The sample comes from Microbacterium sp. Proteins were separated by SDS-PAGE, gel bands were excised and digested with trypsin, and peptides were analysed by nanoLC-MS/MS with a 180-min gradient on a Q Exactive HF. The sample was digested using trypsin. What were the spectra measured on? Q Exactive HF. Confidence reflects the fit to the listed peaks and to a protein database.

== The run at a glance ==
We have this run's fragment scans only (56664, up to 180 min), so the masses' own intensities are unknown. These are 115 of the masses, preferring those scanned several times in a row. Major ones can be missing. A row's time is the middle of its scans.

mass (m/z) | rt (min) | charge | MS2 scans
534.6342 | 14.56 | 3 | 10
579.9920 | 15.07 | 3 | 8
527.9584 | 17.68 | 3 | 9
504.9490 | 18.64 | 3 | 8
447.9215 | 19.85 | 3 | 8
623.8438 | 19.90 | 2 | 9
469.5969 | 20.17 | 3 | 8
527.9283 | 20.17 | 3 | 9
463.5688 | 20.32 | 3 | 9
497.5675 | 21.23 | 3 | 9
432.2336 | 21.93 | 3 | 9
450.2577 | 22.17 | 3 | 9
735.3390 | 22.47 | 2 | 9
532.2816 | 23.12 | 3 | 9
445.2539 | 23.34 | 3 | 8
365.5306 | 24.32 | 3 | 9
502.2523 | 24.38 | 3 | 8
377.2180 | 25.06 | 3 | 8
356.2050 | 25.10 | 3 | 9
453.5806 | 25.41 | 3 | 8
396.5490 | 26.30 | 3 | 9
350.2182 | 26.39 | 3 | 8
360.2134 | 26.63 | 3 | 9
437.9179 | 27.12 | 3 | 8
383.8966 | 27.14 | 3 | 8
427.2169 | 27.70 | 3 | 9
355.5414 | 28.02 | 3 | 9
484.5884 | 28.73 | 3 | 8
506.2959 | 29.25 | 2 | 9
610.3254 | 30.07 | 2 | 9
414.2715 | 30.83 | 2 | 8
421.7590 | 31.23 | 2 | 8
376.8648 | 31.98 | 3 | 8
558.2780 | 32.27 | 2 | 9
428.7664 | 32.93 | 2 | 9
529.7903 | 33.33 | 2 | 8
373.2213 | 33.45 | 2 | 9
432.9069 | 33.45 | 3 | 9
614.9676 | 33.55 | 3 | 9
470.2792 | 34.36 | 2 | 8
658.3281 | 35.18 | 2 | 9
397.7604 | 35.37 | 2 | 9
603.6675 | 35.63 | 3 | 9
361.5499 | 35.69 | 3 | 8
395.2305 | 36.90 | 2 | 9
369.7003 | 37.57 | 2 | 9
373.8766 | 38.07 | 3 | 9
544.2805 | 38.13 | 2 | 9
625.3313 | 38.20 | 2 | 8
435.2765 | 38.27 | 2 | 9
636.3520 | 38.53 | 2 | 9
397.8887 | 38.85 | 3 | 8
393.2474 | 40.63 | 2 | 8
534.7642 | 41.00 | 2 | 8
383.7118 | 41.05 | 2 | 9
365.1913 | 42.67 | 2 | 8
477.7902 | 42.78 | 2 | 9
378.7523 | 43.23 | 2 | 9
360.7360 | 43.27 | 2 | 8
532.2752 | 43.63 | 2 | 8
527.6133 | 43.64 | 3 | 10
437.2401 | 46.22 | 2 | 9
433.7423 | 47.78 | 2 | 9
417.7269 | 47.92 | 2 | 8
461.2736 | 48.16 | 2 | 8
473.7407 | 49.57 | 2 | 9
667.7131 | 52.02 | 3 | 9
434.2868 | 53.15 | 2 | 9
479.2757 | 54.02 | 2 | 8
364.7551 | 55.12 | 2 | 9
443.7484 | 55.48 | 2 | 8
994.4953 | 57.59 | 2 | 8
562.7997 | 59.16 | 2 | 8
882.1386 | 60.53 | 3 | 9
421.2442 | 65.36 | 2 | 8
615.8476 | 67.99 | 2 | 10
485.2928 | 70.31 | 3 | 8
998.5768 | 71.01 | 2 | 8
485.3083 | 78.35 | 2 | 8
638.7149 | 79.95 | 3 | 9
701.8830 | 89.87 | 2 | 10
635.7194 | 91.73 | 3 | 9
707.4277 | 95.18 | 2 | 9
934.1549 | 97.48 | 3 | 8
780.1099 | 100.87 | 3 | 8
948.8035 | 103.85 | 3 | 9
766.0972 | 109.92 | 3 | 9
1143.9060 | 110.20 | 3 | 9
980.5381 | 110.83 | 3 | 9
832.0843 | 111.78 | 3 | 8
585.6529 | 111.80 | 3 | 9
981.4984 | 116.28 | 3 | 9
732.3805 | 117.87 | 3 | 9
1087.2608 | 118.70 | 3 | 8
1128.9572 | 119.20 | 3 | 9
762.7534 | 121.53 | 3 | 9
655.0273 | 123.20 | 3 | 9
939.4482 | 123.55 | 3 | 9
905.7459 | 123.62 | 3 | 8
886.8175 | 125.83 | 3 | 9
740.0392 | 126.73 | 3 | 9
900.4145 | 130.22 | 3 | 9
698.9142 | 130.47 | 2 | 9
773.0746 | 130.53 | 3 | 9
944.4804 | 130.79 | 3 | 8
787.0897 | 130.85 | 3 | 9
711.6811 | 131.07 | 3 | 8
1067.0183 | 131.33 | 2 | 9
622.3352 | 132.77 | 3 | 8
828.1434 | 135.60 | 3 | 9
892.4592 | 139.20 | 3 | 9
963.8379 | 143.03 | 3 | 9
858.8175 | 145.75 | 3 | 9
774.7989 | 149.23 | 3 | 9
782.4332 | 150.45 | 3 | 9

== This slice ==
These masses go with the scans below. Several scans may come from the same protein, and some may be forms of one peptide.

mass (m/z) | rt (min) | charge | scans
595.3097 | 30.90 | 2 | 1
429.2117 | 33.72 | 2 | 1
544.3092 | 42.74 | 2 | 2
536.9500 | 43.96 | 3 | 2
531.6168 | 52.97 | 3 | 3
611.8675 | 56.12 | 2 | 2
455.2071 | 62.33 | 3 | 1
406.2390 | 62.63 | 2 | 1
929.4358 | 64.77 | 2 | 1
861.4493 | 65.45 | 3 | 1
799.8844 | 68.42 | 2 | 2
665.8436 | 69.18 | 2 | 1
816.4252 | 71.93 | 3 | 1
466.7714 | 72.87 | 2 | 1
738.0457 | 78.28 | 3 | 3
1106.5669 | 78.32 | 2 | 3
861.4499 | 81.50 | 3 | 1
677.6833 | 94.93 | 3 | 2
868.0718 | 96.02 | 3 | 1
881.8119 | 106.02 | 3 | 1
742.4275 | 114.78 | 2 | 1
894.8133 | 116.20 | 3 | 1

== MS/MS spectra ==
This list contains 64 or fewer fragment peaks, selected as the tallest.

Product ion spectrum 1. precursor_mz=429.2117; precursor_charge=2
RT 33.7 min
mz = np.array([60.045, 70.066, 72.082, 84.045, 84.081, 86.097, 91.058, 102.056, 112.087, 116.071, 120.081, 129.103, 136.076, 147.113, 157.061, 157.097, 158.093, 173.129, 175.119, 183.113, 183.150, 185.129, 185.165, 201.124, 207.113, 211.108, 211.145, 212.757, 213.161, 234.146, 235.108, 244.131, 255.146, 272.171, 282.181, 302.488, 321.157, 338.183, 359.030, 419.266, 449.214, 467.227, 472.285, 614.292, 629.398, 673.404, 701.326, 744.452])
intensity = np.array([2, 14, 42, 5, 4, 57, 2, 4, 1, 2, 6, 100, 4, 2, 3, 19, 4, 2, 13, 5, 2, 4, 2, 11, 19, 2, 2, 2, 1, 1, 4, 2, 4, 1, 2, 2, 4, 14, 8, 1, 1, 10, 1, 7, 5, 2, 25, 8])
Suggested sequence: GVSFEYR
Match confidence: secure
Also possible: n/a
Ion assignments: 60.045 -> S immonium | 72.082 -> V immonium | 84.045 -> E-H2O immonium | 102.056 -> E immonium | 112.087 -> R-NH3 immonium | 120.081 -> F immonium | 129.103 -> a2 | 136.076 -> Y immonium | 157.097 -> b2 | 158.093 -> y1-NH3 | 175.119 -> y1 | 207.113 -> int SF-CO | 235.108 -> int SF | 244.131 -> b3 | 321.157 -> y2-NH3 | 338.183 -> y2 | 449.214 -> y3-H2O | 467.227 -> y3 | 614.292 -> y4 | 701.326 -> y5

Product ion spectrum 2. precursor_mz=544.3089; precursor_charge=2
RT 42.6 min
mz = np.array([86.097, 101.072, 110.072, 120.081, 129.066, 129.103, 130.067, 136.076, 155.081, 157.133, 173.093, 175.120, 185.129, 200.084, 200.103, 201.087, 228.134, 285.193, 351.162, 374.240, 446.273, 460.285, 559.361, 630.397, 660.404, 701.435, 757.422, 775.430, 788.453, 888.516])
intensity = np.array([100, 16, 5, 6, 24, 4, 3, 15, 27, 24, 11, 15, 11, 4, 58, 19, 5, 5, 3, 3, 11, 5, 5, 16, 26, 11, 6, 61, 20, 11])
Suggested sequence: GAAIDTITAVR
Match confidence: secure
Also possible: n/a
Ion assignments: 86.097 -> L/I immonium | 101.072 -> a2 | 129.066 -> b2 | 155.081 -> int TA-H2O | 157.133 -> int AI-CO | 173.093 -> int TA | 175.120 -> y1 | 185.129 -> int AI | 200.103 -> b3 | 446.273 -> y4 | 559.361 -> y5 | 660.404 -> y6 | 757.422 -> y7-H2O | 775.430 -> y7 | 888.516 -> y8

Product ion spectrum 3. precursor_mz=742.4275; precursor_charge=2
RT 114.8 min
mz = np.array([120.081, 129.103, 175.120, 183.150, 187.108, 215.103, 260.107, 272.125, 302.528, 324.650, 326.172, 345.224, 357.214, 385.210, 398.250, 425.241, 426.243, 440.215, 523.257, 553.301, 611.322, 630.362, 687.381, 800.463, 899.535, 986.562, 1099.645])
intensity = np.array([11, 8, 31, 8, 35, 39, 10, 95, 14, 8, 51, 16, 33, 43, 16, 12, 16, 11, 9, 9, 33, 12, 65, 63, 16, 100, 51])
Suggested sequence: DVGLISVLGAVDAVR
Match confidence: secure
Also possible: n/a
Ion assignments: 175.120 -> y1 | 187.108 -> a2 | 215.103 -> b2 | 272.125 -> b3 | 345.224 -> y3 | 357.214 -> a4 | 385.210 -> b4 | 630.362 -> y6 | 687.381 -> y7 | 800.463 -> y8 | 899.535 -> y9 | 986.562 -> y10 | 1099.645 -> y11

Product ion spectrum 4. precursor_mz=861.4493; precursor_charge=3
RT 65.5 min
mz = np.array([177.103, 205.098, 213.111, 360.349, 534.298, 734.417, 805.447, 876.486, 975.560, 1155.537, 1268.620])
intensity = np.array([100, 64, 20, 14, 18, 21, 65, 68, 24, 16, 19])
Suggested sequence: GFESAENAVHILGPGGAVAATVSGSKR
Match confidence: probable
Also possible: n/a
Ion assignments: 177.103 -> a2 | 205.098 -> b2 | 534.298 -> y5 | 734.417 -> y7 | 805.447 -> y8 | 876.486 -> y9 | 975.560 -> y10 | 1155.537 -> b11 | 1268.620 -> b12

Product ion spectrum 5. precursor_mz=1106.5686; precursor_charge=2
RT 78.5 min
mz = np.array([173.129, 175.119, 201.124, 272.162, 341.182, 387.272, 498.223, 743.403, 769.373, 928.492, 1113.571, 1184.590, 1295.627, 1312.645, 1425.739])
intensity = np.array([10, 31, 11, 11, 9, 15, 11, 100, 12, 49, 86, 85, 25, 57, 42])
Suggested sequence: SIASAEDLLQAGQGQPSGDVLR
Match confidence: probable
Also possible: n/a
Ion assignments: 173.129 -> a2 | 175.119 -> y1 | 201.124 -> b2 | 272.162 -> b3 | 341.182 -> b4-H2O | 387.272 -> y3 | 743.403 -> y7 | 769.373 -> b8-H2O | 928.492 -> y9 | 1113.571 -> y11 | 1184.590 -> y12 | 1295.627 -> y13-NH3 | 1312.645 -> y13 | 1425.739 -> y14

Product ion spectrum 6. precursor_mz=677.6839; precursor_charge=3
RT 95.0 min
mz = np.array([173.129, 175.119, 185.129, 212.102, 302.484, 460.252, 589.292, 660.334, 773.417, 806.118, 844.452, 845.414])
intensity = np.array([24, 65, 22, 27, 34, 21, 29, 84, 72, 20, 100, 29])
Suggested sequence: TGQTSAEAVAASLALAEVADR
Match confidence: probable
Also possible: n/a
Ion assignments: 175.119 -> y1 | 185.129 -> int LA | 460.252 -> y4 | 589.292 -> y5 | 660.334 -> y6 | 773.417 -> y7 | 844.452 -> y8 | 845.414 -> b9

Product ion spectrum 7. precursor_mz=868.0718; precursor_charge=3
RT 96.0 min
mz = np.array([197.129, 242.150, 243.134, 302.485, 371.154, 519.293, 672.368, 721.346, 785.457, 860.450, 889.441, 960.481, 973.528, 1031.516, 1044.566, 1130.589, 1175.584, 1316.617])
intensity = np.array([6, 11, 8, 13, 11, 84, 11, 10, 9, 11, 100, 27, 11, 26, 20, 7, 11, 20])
Suggested sequence: unknown
Some peaks fit a peptide that may have been co-isolated: RESTVVLTSGDGGGLMAIADLESAVR [z=3] - 672.368 -> b6 | 785.457 -> b7 | 860.450 -> y8 | 973.528 -> b9 | 1044.566 -> y10

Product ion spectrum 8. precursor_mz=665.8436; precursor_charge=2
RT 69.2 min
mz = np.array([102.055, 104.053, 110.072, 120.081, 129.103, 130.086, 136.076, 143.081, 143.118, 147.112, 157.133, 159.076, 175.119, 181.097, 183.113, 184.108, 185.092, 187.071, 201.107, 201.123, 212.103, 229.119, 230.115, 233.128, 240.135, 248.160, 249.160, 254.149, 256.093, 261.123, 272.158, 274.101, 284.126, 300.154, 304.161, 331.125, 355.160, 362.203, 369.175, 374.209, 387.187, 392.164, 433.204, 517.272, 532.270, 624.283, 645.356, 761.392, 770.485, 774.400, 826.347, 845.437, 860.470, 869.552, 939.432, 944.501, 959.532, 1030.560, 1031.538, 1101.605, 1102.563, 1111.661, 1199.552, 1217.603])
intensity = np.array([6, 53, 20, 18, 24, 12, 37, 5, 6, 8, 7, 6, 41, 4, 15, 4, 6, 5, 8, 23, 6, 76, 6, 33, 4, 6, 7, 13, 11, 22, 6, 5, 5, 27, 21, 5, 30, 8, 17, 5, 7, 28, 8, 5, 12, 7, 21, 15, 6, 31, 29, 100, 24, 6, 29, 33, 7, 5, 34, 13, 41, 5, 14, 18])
Suggested sequence: IDASVAELVEER
Match confidence: secure
Also possible: n/a
Ion assignments: 102.055 -> E immonium | 159.076 -> int AS | 175.119 -> y1 | 187.071 -> int DA | 201.123 -> a2 | 229.119 -> b2 | 256.093 -> int DAS-H2O | 272.158 -> a3 | 274.101 -> int DAS | 300.154 -> b3 | 304.161 -> y2 | 369.175 -> b4-H2O | 387.187 -> b4 | 433.204 -> y3 | 532.270 -> y4 | 645.356 -> y5 | 774.400 -> y6 | 845.437 -> y7 | 944.501 -> y8 | 1031.538 -> y9 | 1102.563 -> y10 | 1217.603 -> y11
Likely interfering peptide: MPYLSDMMNTK [z=2] - 147.112 -> y1 | 248.160 -> y2 | 362.203 -> y3 | 392.164 -> b3 | 624.283 -> y5 | 826.347 -> y7 | 939.432 -> y8

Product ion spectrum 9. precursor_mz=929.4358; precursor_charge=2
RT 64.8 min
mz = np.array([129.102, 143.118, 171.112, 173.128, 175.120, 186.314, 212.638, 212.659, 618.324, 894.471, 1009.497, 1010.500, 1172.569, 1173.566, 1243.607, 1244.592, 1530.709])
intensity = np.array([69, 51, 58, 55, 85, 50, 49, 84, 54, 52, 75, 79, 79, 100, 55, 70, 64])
Suggested sequence: VAGTNGDAYDYLNESIR
Match confidence: probable
Also possible: n/a
Ion assignments: 143.118 -> a2 | 171.112 -> b2 | 175.120 -> y1 | 618.324 -> y5 | 894.471 -> y7 | 1009.497 -> y8 | 1010.500 -> y8 13C | 1172.569 -> y9 | 1173.566 -> y9 13C | 1243.607 -> y10

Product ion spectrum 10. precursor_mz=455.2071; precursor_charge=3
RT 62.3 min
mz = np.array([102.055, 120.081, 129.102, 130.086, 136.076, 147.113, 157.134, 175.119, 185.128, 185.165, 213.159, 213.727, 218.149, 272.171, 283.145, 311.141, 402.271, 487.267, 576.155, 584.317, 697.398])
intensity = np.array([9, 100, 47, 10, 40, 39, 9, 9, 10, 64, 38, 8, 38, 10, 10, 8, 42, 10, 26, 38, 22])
Suggested sequence: unidentified

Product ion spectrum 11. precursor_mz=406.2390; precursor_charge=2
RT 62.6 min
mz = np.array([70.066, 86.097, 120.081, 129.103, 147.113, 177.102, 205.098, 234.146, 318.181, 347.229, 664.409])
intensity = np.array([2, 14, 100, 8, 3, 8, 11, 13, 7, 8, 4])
Suggested sequence: FGFIISK
Match confidence: secure
Also possible: n/a
Ion assignments: 86.097 -> L/I immonium | 120.081 -> F immonium | 129.103 -> y1-H2O | 147.113 -> y1 | 177.102 -> a2 | 205.098 -> b2 | 234.146 -> y2 | 318.181 -> int GFI | 347.229 -> y3 | 664.409 -> y6

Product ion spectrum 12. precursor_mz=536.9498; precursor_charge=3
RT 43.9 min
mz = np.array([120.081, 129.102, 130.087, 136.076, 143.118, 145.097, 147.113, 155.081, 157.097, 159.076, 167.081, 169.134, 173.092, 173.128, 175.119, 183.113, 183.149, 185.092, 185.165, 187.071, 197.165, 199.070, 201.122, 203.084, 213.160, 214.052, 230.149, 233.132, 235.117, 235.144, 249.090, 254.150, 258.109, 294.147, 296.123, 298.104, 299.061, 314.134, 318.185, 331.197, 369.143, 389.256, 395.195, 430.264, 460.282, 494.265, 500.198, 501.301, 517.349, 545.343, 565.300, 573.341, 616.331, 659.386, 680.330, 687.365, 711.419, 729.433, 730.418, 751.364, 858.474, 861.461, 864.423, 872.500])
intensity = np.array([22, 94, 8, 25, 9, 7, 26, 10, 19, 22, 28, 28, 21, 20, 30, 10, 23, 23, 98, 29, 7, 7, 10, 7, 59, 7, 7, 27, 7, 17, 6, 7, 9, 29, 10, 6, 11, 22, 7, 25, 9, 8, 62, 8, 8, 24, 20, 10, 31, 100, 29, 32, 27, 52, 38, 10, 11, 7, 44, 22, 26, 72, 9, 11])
Suggested sequence: KIFGVPSEADAVTM[Oxidation]K
Match confidence: secure
Also possible: n/a
Ion assignments: 120.081 -> F immonium | 129.102 -> y1-H2O | 130.087 -> y1-NH3 | 147.113 -> y1 | 230.149 -> y2-CH4SO | 254.150 -> int GVP | 258.109 -> int ADA | 294.147 -> y2 | 296.123 -> int PSE-H2O | 314.134 -> int PSE | 331.197 -> y3-CH4SO | 389.256 -> b3 | 395.195 -> y3 | 430.264 -> y4-CH4SO | 494.265 -> y4 | 500.198 -> int PSEAD | 501.301 -> y5-CH4SO | 517.349 -> a5 | 545.343 -> b5 | 565.300 -> y5 | 616.331 -> y6-CH4SO | 680.330 -> y6 | 687.365 -> y7-CH4SO | 711.419 -> b7-H2O | 729.433 -> b7 | 751.364 -> y7 | 858.474 -> b8

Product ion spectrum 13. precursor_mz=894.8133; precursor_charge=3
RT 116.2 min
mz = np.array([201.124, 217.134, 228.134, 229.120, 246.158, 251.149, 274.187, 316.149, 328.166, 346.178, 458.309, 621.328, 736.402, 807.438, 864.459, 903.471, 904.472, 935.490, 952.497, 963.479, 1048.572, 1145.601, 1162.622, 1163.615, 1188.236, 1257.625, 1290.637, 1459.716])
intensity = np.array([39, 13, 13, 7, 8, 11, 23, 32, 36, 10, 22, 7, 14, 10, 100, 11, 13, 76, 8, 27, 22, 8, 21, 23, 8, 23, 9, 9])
Suggested sequence: none found

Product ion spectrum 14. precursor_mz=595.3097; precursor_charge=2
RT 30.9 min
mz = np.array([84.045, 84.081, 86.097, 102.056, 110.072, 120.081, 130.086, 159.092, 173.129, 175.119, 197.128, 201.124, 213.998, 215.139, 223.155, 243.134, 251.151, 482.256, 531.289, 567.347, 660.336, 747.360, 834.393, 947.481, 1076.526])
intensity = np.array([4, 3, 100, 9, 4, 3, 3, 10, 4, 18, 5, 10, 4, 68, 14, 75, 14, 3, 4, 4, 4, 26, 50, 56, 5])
Suggested sequence: LELSSEEVQR
Match confidence: secure
Also possible: n/a
Ion assignments: 84.045 -> E-H2O immonium | 86.097 -> L/I immonium | 102.056 -> E immonium | 173.129 -> int LS-CO | 175.119 -> y1 | 201.124 -> int LS | 215.139 -> a2 | 243.134 -> b2 | 531.289 -> y4 | 660.336 -> y5 | 747.360 -> y6 | 834.393 -> y7 | 947.481 -> y8 | 1076.526 -> y9

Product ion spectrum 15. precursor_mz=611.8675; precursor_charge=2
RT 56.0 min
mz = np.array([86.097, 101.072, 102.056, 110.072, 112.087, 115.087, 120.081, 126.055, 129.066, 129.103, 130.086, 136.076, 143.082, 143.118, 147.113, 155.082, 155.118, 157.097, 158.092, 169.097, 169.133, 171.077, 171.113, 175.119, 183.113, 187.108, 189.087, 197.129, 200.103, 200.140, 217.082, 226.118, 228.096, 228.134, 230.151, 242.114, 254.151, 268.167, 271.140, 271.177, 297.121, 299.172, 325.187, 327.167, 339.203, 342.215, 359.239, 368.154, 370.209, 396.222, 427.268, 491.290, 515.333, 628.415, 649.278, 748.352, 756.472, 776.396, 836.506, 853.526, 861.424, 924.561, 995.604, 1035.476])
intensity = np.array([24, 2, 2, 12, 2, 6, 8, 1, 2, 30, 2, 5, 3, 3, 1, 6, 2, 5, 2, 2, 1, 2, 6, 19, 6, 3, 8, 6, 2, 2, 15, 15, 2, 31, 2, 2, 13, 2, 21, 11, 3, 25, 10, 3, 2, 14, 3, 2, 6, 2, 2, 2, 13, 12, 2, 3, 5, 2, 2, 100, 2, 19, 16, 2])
Suggested sequence: AGVAAPQIGVALR
Match confidence: secure
Also possible: n/a
Ion assignments: 86.097 -> L/I immonium | 101.072 -> a2 | 112.087 -> R-NH3 immonium | 115.087 -> int AA-CO | 129.066 -> b2 | 129.103 -> int GV-CO | 143.082 -> int AA | 143.118 -> int VA-CO | 157.097 -> int GV | 158.092 -> y1-NH3 | 169.097 -> int AP | 171.113 -> int VA | 175.119 -> y1 | 200.140 -> a3 | 226.118 -> int PQ | 228.134 -> b3 | 271.177 -> y2-NH3 | 299.172 -> b4 | 339.203 -> int PQI | 342.215 -> y3-NH3 | 359.239 -> y3 | 370.209 -> b5 | 396.222 -> int PQIG | 427.268 -> y8++ | 515.333 -> y5 | 628.415 -> y6 | 756.472 -> y7 | 836.506 -> y8-NH3 | 853.526 -> y8 | 924.561 -> y9 | 995.604 -> y10

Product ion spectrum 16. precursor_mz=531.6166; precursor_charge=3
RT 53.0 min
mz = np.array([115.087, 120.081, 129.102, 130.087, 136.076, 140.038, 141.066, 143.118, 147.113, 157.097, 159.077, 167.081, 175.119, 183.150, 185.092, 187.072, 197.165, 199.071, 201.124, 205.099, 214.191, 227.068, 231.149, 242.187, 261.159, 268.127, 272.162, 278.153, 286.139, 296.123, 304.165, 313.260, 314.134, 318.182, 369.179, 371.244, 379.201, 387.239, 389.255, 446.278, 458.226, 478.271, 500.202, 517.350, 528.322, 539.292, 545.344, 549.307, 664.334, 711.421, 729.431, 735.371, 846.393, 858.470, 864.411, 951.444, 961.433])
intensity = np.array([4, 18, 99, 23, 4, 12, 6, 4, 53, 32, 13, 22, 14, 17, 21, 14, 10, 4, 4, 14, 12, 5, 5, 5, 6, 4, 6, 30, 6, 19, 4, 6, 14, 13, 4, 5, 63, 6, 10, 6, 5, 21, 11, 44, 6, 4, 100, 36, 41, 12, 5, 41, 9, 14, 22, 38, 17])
Relative to scan 12, this peptide measures about 16.00 Da lighter. The peaks in common include scan 12's b3, b5, b7, b8 and y1. Moved by the same mass: that scan's y2 to 278.153, y3 to 379.201, y4 to 478.271, y5 to 549.307, y6 to 664.334.
Suggested sequence: KIFGVPSEADAVTMK
Match confidence: secure
Also possible: n/a
Ion assignments: 120.081 -> F immonium | 129.102 -> y1-H2O | 130.087 -> y1-NH3 | 147.113 -> y1 | 157.097 -> int GV | 159.077 -> int AD-CO | 167.081 -> int PS-H2O | 185.092 -> int PS | 187.072 -> int AD | 201.124 -> int VT | 205.099 -> int FG | 214.191 -> a2 | 242.187 -> b2 | 261.159 -> int IF | 272.162 -> int AVT | 278.153 -> y2 | 286.139 -> int DAV | 296.123 -> int PSE-H2O | 304.165 -> int FGV | 314.134 -> int PSE | 318.182 -> int IFG | 371.244 -> b3-H2O | 379.201 -> y3 | 389.255 -> b3 | 446.278 -> b4 | 478.271 -> y4 | 500.202 -> int PSEAD | 517.350 -> a5 | 528.322 -> b5-NH3 | 545.344 -> b5 | 549.307 -> y5 | 664.334 -> y6 | 711.421 -> b7-H2O | 729.431 -> b7 | 735.371 -> y7 | 858.470 -> b8 | 864.411 -> y8 | 951.444 -> y9

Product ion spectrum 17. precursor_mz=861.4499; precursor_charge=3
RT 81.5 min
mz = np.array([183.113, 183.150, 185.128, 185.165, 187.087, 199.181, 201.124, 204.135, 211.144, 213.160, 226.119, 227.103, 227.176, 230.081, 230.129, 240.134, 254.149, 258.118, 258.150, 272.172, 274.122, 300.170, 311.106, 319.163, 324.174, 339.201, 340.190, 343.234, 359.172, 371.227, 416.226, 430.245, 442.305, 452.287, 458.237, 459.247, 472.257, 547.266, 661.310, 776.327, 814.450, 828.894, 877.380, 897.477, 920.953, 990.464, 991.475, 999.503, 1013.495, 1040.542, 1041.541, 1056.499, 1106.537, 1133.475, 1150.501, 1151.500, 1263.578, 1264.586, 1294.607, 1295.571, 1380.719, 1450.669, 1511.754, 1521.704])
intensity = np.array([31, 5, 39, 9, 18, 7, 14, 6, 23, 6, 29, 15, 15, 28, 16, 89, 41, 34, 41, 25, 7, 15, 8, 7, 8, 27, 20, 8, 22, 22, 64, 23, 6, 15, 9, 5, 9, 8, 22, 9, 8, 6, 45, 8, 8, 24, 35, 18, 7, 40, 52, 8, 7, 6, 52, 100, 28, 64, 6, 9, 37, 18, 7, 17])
Suggested sequence: unidentified
Some peaks fit a peptide that may have been co-isolated: VTAWLC[Carbamidomethyl]ITDNMPSGR [z=2] - 201.124 -> b2 | 416.226 -> y4 | 458.237 -> b4 | 547.266 -> y5 | 661.310 -> y6 | 877.380 -> y8 | 990.464 -> y9 | 1150.501 -> y10 | 1263.578 -> y11

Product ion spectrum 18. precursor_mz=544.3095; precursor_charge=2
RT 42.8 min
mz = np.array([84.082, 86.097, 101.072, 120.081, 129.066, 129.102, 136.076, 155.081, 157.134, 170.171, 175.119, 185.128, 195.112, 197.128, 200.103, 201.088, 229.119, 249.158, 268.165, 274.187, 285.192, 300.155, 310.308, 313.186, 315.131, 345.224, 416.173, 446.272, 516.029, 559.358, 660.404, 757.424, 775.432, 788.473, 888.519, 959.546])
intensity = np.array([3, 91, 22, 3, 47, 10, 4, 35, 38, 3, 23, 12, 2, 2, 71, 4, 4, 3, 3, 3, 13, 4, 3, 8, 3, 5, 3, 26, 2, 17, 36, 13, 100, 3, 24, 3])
Same precursor as scan 2 and at about the same time. Recurring here: scan 2's b2, b3, y1, y4, y5, y6, y7 and y8.
Suggested sequence: GAAIDTITAVR
Match confidence: secure
Also possible: n/a
Ion assignments: 86.097 -> L/I immonium | 101.072 -> a2 | 129.066 -> b2 | 157.134 -> int AI-CO | 175.119 -> y1 | 185.128 -> int AI | 200.103 -> b3 | 229.119 -> int ID | 274.187 -> y2 | 285.192 -> a4 | 300.155 -> int AID | 313.186 -> b4 | 345.224 -> y3 | 446.272 -> y4 | 559.358 -> y5 | 660.404 -> y6 | 757.424 -> y7-H2O | 775.432 -> y7 | 888.519 -> y8 | 959.546 -> y9

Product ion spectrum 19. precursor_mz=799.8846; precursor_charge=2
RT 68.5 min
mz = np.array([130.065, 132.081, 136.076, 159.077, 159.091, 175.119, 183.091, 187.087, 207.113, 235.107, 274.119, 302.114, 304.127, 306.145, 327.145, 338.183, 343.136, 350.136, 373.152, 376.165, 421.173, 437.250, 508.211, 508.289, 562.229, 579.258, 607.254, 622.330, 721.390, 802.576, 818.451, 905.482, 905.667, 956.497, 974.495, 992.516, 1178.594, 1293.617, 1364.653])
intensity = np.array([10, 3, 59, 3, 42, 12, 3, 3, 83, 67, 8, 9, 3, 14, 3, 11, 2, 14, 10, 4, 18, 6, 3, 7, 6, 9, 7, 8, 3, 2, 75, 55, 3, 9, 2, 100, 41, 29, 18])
Suggested sequence: AYADWSSPVNAVYR
Match confidence: secure
Also possible: n/a
Ion assignments: 136.076 -> Y immonium | 159.091 -> W immonium | 175.119 -> y1 | 207.113 -> a2 | 235.107 -> b2 | 274.119 -> int WS | 302.114 -> int DW | 306.145 -> b3 | 338.183 -> y2 | 350.136 -> int YAD | 373.152 -> int ADW | 421.173 -> b4 | 437.250 -> y3 | 508.289 -> y4 | 579.258 -> a5 | 607.254 -> b5 | 622.330 -> y5 | 818.451 -> y7 | 905.482 -> y8 | 974.495 -> y9-H2O | 992.516 -> y9 | 1178.594 -> y10 | 1293.617 -> y11 | 1364.653 -> y12

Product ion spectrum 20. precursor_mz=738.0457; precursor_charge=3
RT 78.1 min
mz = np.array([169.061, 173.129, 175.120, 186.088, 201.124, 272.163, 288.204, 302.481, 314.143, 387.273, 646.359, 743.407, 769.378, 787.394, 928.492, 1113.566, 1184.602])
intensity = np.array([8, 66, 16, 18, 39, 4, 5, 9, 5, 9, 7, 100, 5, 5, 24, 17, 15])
Same neutral mass as scan 5, in a different charge state and at about the same time. The peaks in common include scan 5's b2, b3, y1, y3, y7, y9, y11 and y12.
Suggested sequence: SIASAEDLLQAGQGQPSGDVLR
Match confidence: secure
Also possible: n/a
Ion assignments: 173.129 -> a2 | 175.120 -> y1 | 186.088 -> int GQ | 201.124 -> b2 | 272.163 -> b3 | 288.204 -> y2 | 387.273 -> y3 | 646.359 -> y6 | 743.407 -> y7 | 769.378 -> b8-H2O | 787.394 -> b8 | 928.492 -> y9 | 1113.566 -> y11 | 1184.602 -> y12

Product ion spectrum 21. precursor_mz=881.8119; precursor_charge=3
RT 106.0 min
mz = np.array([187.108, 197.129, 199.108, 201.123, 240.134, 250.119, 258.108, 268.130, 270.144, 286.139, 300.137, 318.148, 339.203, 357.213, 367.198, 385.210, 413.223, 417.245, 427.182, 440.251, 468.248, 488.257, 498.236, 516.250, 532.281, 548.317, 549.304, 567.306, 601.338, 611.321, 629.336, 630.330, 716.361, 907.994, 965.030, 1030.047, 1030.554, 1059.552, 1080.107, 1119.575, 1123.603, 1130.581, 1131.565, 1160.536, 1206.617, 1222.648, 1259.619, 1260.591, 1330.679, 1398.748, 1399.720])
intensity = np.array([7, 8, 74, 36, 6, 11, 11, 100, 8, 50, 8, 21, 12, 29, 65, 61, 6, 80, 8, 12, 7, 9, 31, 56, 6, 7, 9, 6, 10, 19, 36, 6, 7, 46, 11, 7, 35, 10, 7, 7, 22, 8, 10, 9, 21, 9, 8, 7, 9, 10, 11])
Suggested sequence: TVPTSVMLPASVLAGFTVRPSDLER
Match confidence: probable
Also possible: n/a
Ion assignments: 201.123 -> b2 | 268.130 -> int PTS-H2O | 286.139 -> int PTS | 300.137 -> int SVM-H2O | 318.148 -> int SVM | 385.210 -> int VPTS | 413.223 -> int MLPA | 417.245 -> y3 | 468.248 -> b5-H2O | 516.250 -> int PTSVM | 532.281 -> y4 | 567.306 -> b6-H2O | 629.336 -> int PTSVML | 630.330 -> y11-NH3++ | 716.361 -> b7 | 907.994 -> y17++ | 1030.047 -> y19++ | 1259.619 -> y11-NH3 | 1330.679 -> y12-NH3

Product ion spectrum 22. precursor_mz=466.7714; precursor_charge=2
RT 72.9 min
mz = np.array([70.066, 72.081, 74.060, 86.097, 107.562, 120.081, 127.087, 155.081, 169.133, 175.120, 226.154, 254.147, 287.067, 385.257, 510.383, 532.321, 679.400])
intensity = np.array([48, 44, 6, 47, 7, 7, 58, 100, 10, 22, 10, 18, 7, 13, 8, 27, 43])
Suggested sequence: GPVFFPLR
Match confidence: secure
Also possible: n/a
Ion assignments: 70.066 -> P immonium | 72.081 -> V immonium | 86.097 -> L/I immonium | 120.081 -> F immonium | 127.087 -> a2 | 155.081 -> b2 | 175.120 -> y1 | 226.154 -> a3 | 254.147 -> b3 | 385.257 -> y3 | 532.321 -> y4 | 679.400 -> y5

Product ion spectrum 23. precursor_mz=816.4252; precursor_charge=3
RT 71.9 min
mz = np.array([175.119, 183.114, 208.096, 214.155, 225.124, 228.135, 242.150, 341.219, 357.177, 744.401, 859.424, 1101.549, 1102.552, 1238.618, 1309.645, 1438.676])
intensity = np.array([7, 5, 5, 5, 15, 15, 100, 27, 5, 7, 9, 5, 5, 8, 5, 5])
Suggested sequence: LQVLDQVGGVEAHEIDAAEVAQR
Match confidence: probable
Also possible: n/a
Ion assignments: 175.119 -> y1 | 214.155 -> a2 | 225.124 -> b2-NH3 | 228.135 -> int QV | 242.150 -> b2 | 341.219 -> b3 | 357.177 -> int LDQ | 744.401 -> y7 | 859.424 -> y8 | 1101.549 -> y10 | 1102.552 -> y10 13C | 1238.618 -> y11 | 1309.645 -> y12 | 1438.676 -> y13

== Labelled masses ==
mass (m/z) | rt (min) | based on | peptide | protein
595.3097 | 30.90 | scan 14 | LELSSEEVQR | -
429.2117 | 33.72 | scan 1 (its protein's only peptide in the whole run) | GVSFEYR | Cytochrome C oxidase assembly protein (A0A147EU93) (rests on one peptide)
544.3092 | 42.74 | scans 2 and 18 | GAAIDTITAVR | -
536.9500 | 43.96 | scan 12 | KIFGVPSEADAVTM[Oxidation]K | -
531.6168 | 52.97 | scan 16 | KIFGVPSEADAVTMK | -
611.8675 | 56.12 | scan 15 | AGVAAPQIGVALR | Peptide deformylase (A0A4Y4B7N2)
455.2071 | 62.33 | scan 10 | unassigned | -
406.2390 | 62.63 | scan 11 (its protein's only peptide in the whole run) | FGFIISK | rnpA (rests on one peptide)
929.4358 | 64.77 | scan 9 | VAGTNGDAYDYLNESIR | -
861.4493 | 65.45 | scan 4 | GFESAENAVHILGPGGAVAATVSGSKR | -
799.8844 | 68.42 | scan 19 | AYADWSSPVNAVYR | -
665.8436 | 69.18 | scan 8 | IDASVAELVEER | -
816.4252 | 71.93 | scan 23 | LQVLDQVGGVEAHEIDAAEVAQR | -
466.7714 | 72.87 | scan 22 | GPVFFPLR | ABC transporter permease (A0A2T7W7P2)
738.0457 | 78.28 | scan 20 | SIASAEDLLQAGQGQPSGDVLR | -
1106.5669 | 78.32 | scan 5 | SIASAEDLLQAGQGQPSGDVLR | -
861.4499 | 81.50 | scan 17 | unassigned | -
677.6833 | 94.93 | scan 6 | TGQTSAEAVAASLALAEVADR | -
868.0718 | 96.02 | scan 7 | unassigned | -
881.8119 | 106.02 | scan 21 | TVPTSVMLPASVLAGFTVRPSDLER | -
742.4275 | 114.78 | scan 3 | DVGLISVLGAVDAVR | ABC transporter permease (A0A2T7W7P2)
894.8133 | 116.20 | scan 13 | unassigned | -

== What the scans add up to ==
- Scans 3 and 22: 2 peptides of ABC transporter permease (DC432_12480, A0A2T7W7P2, Microbacterium testaceum). These scans cover residues 108-115 and 224-238 of its 288 residues.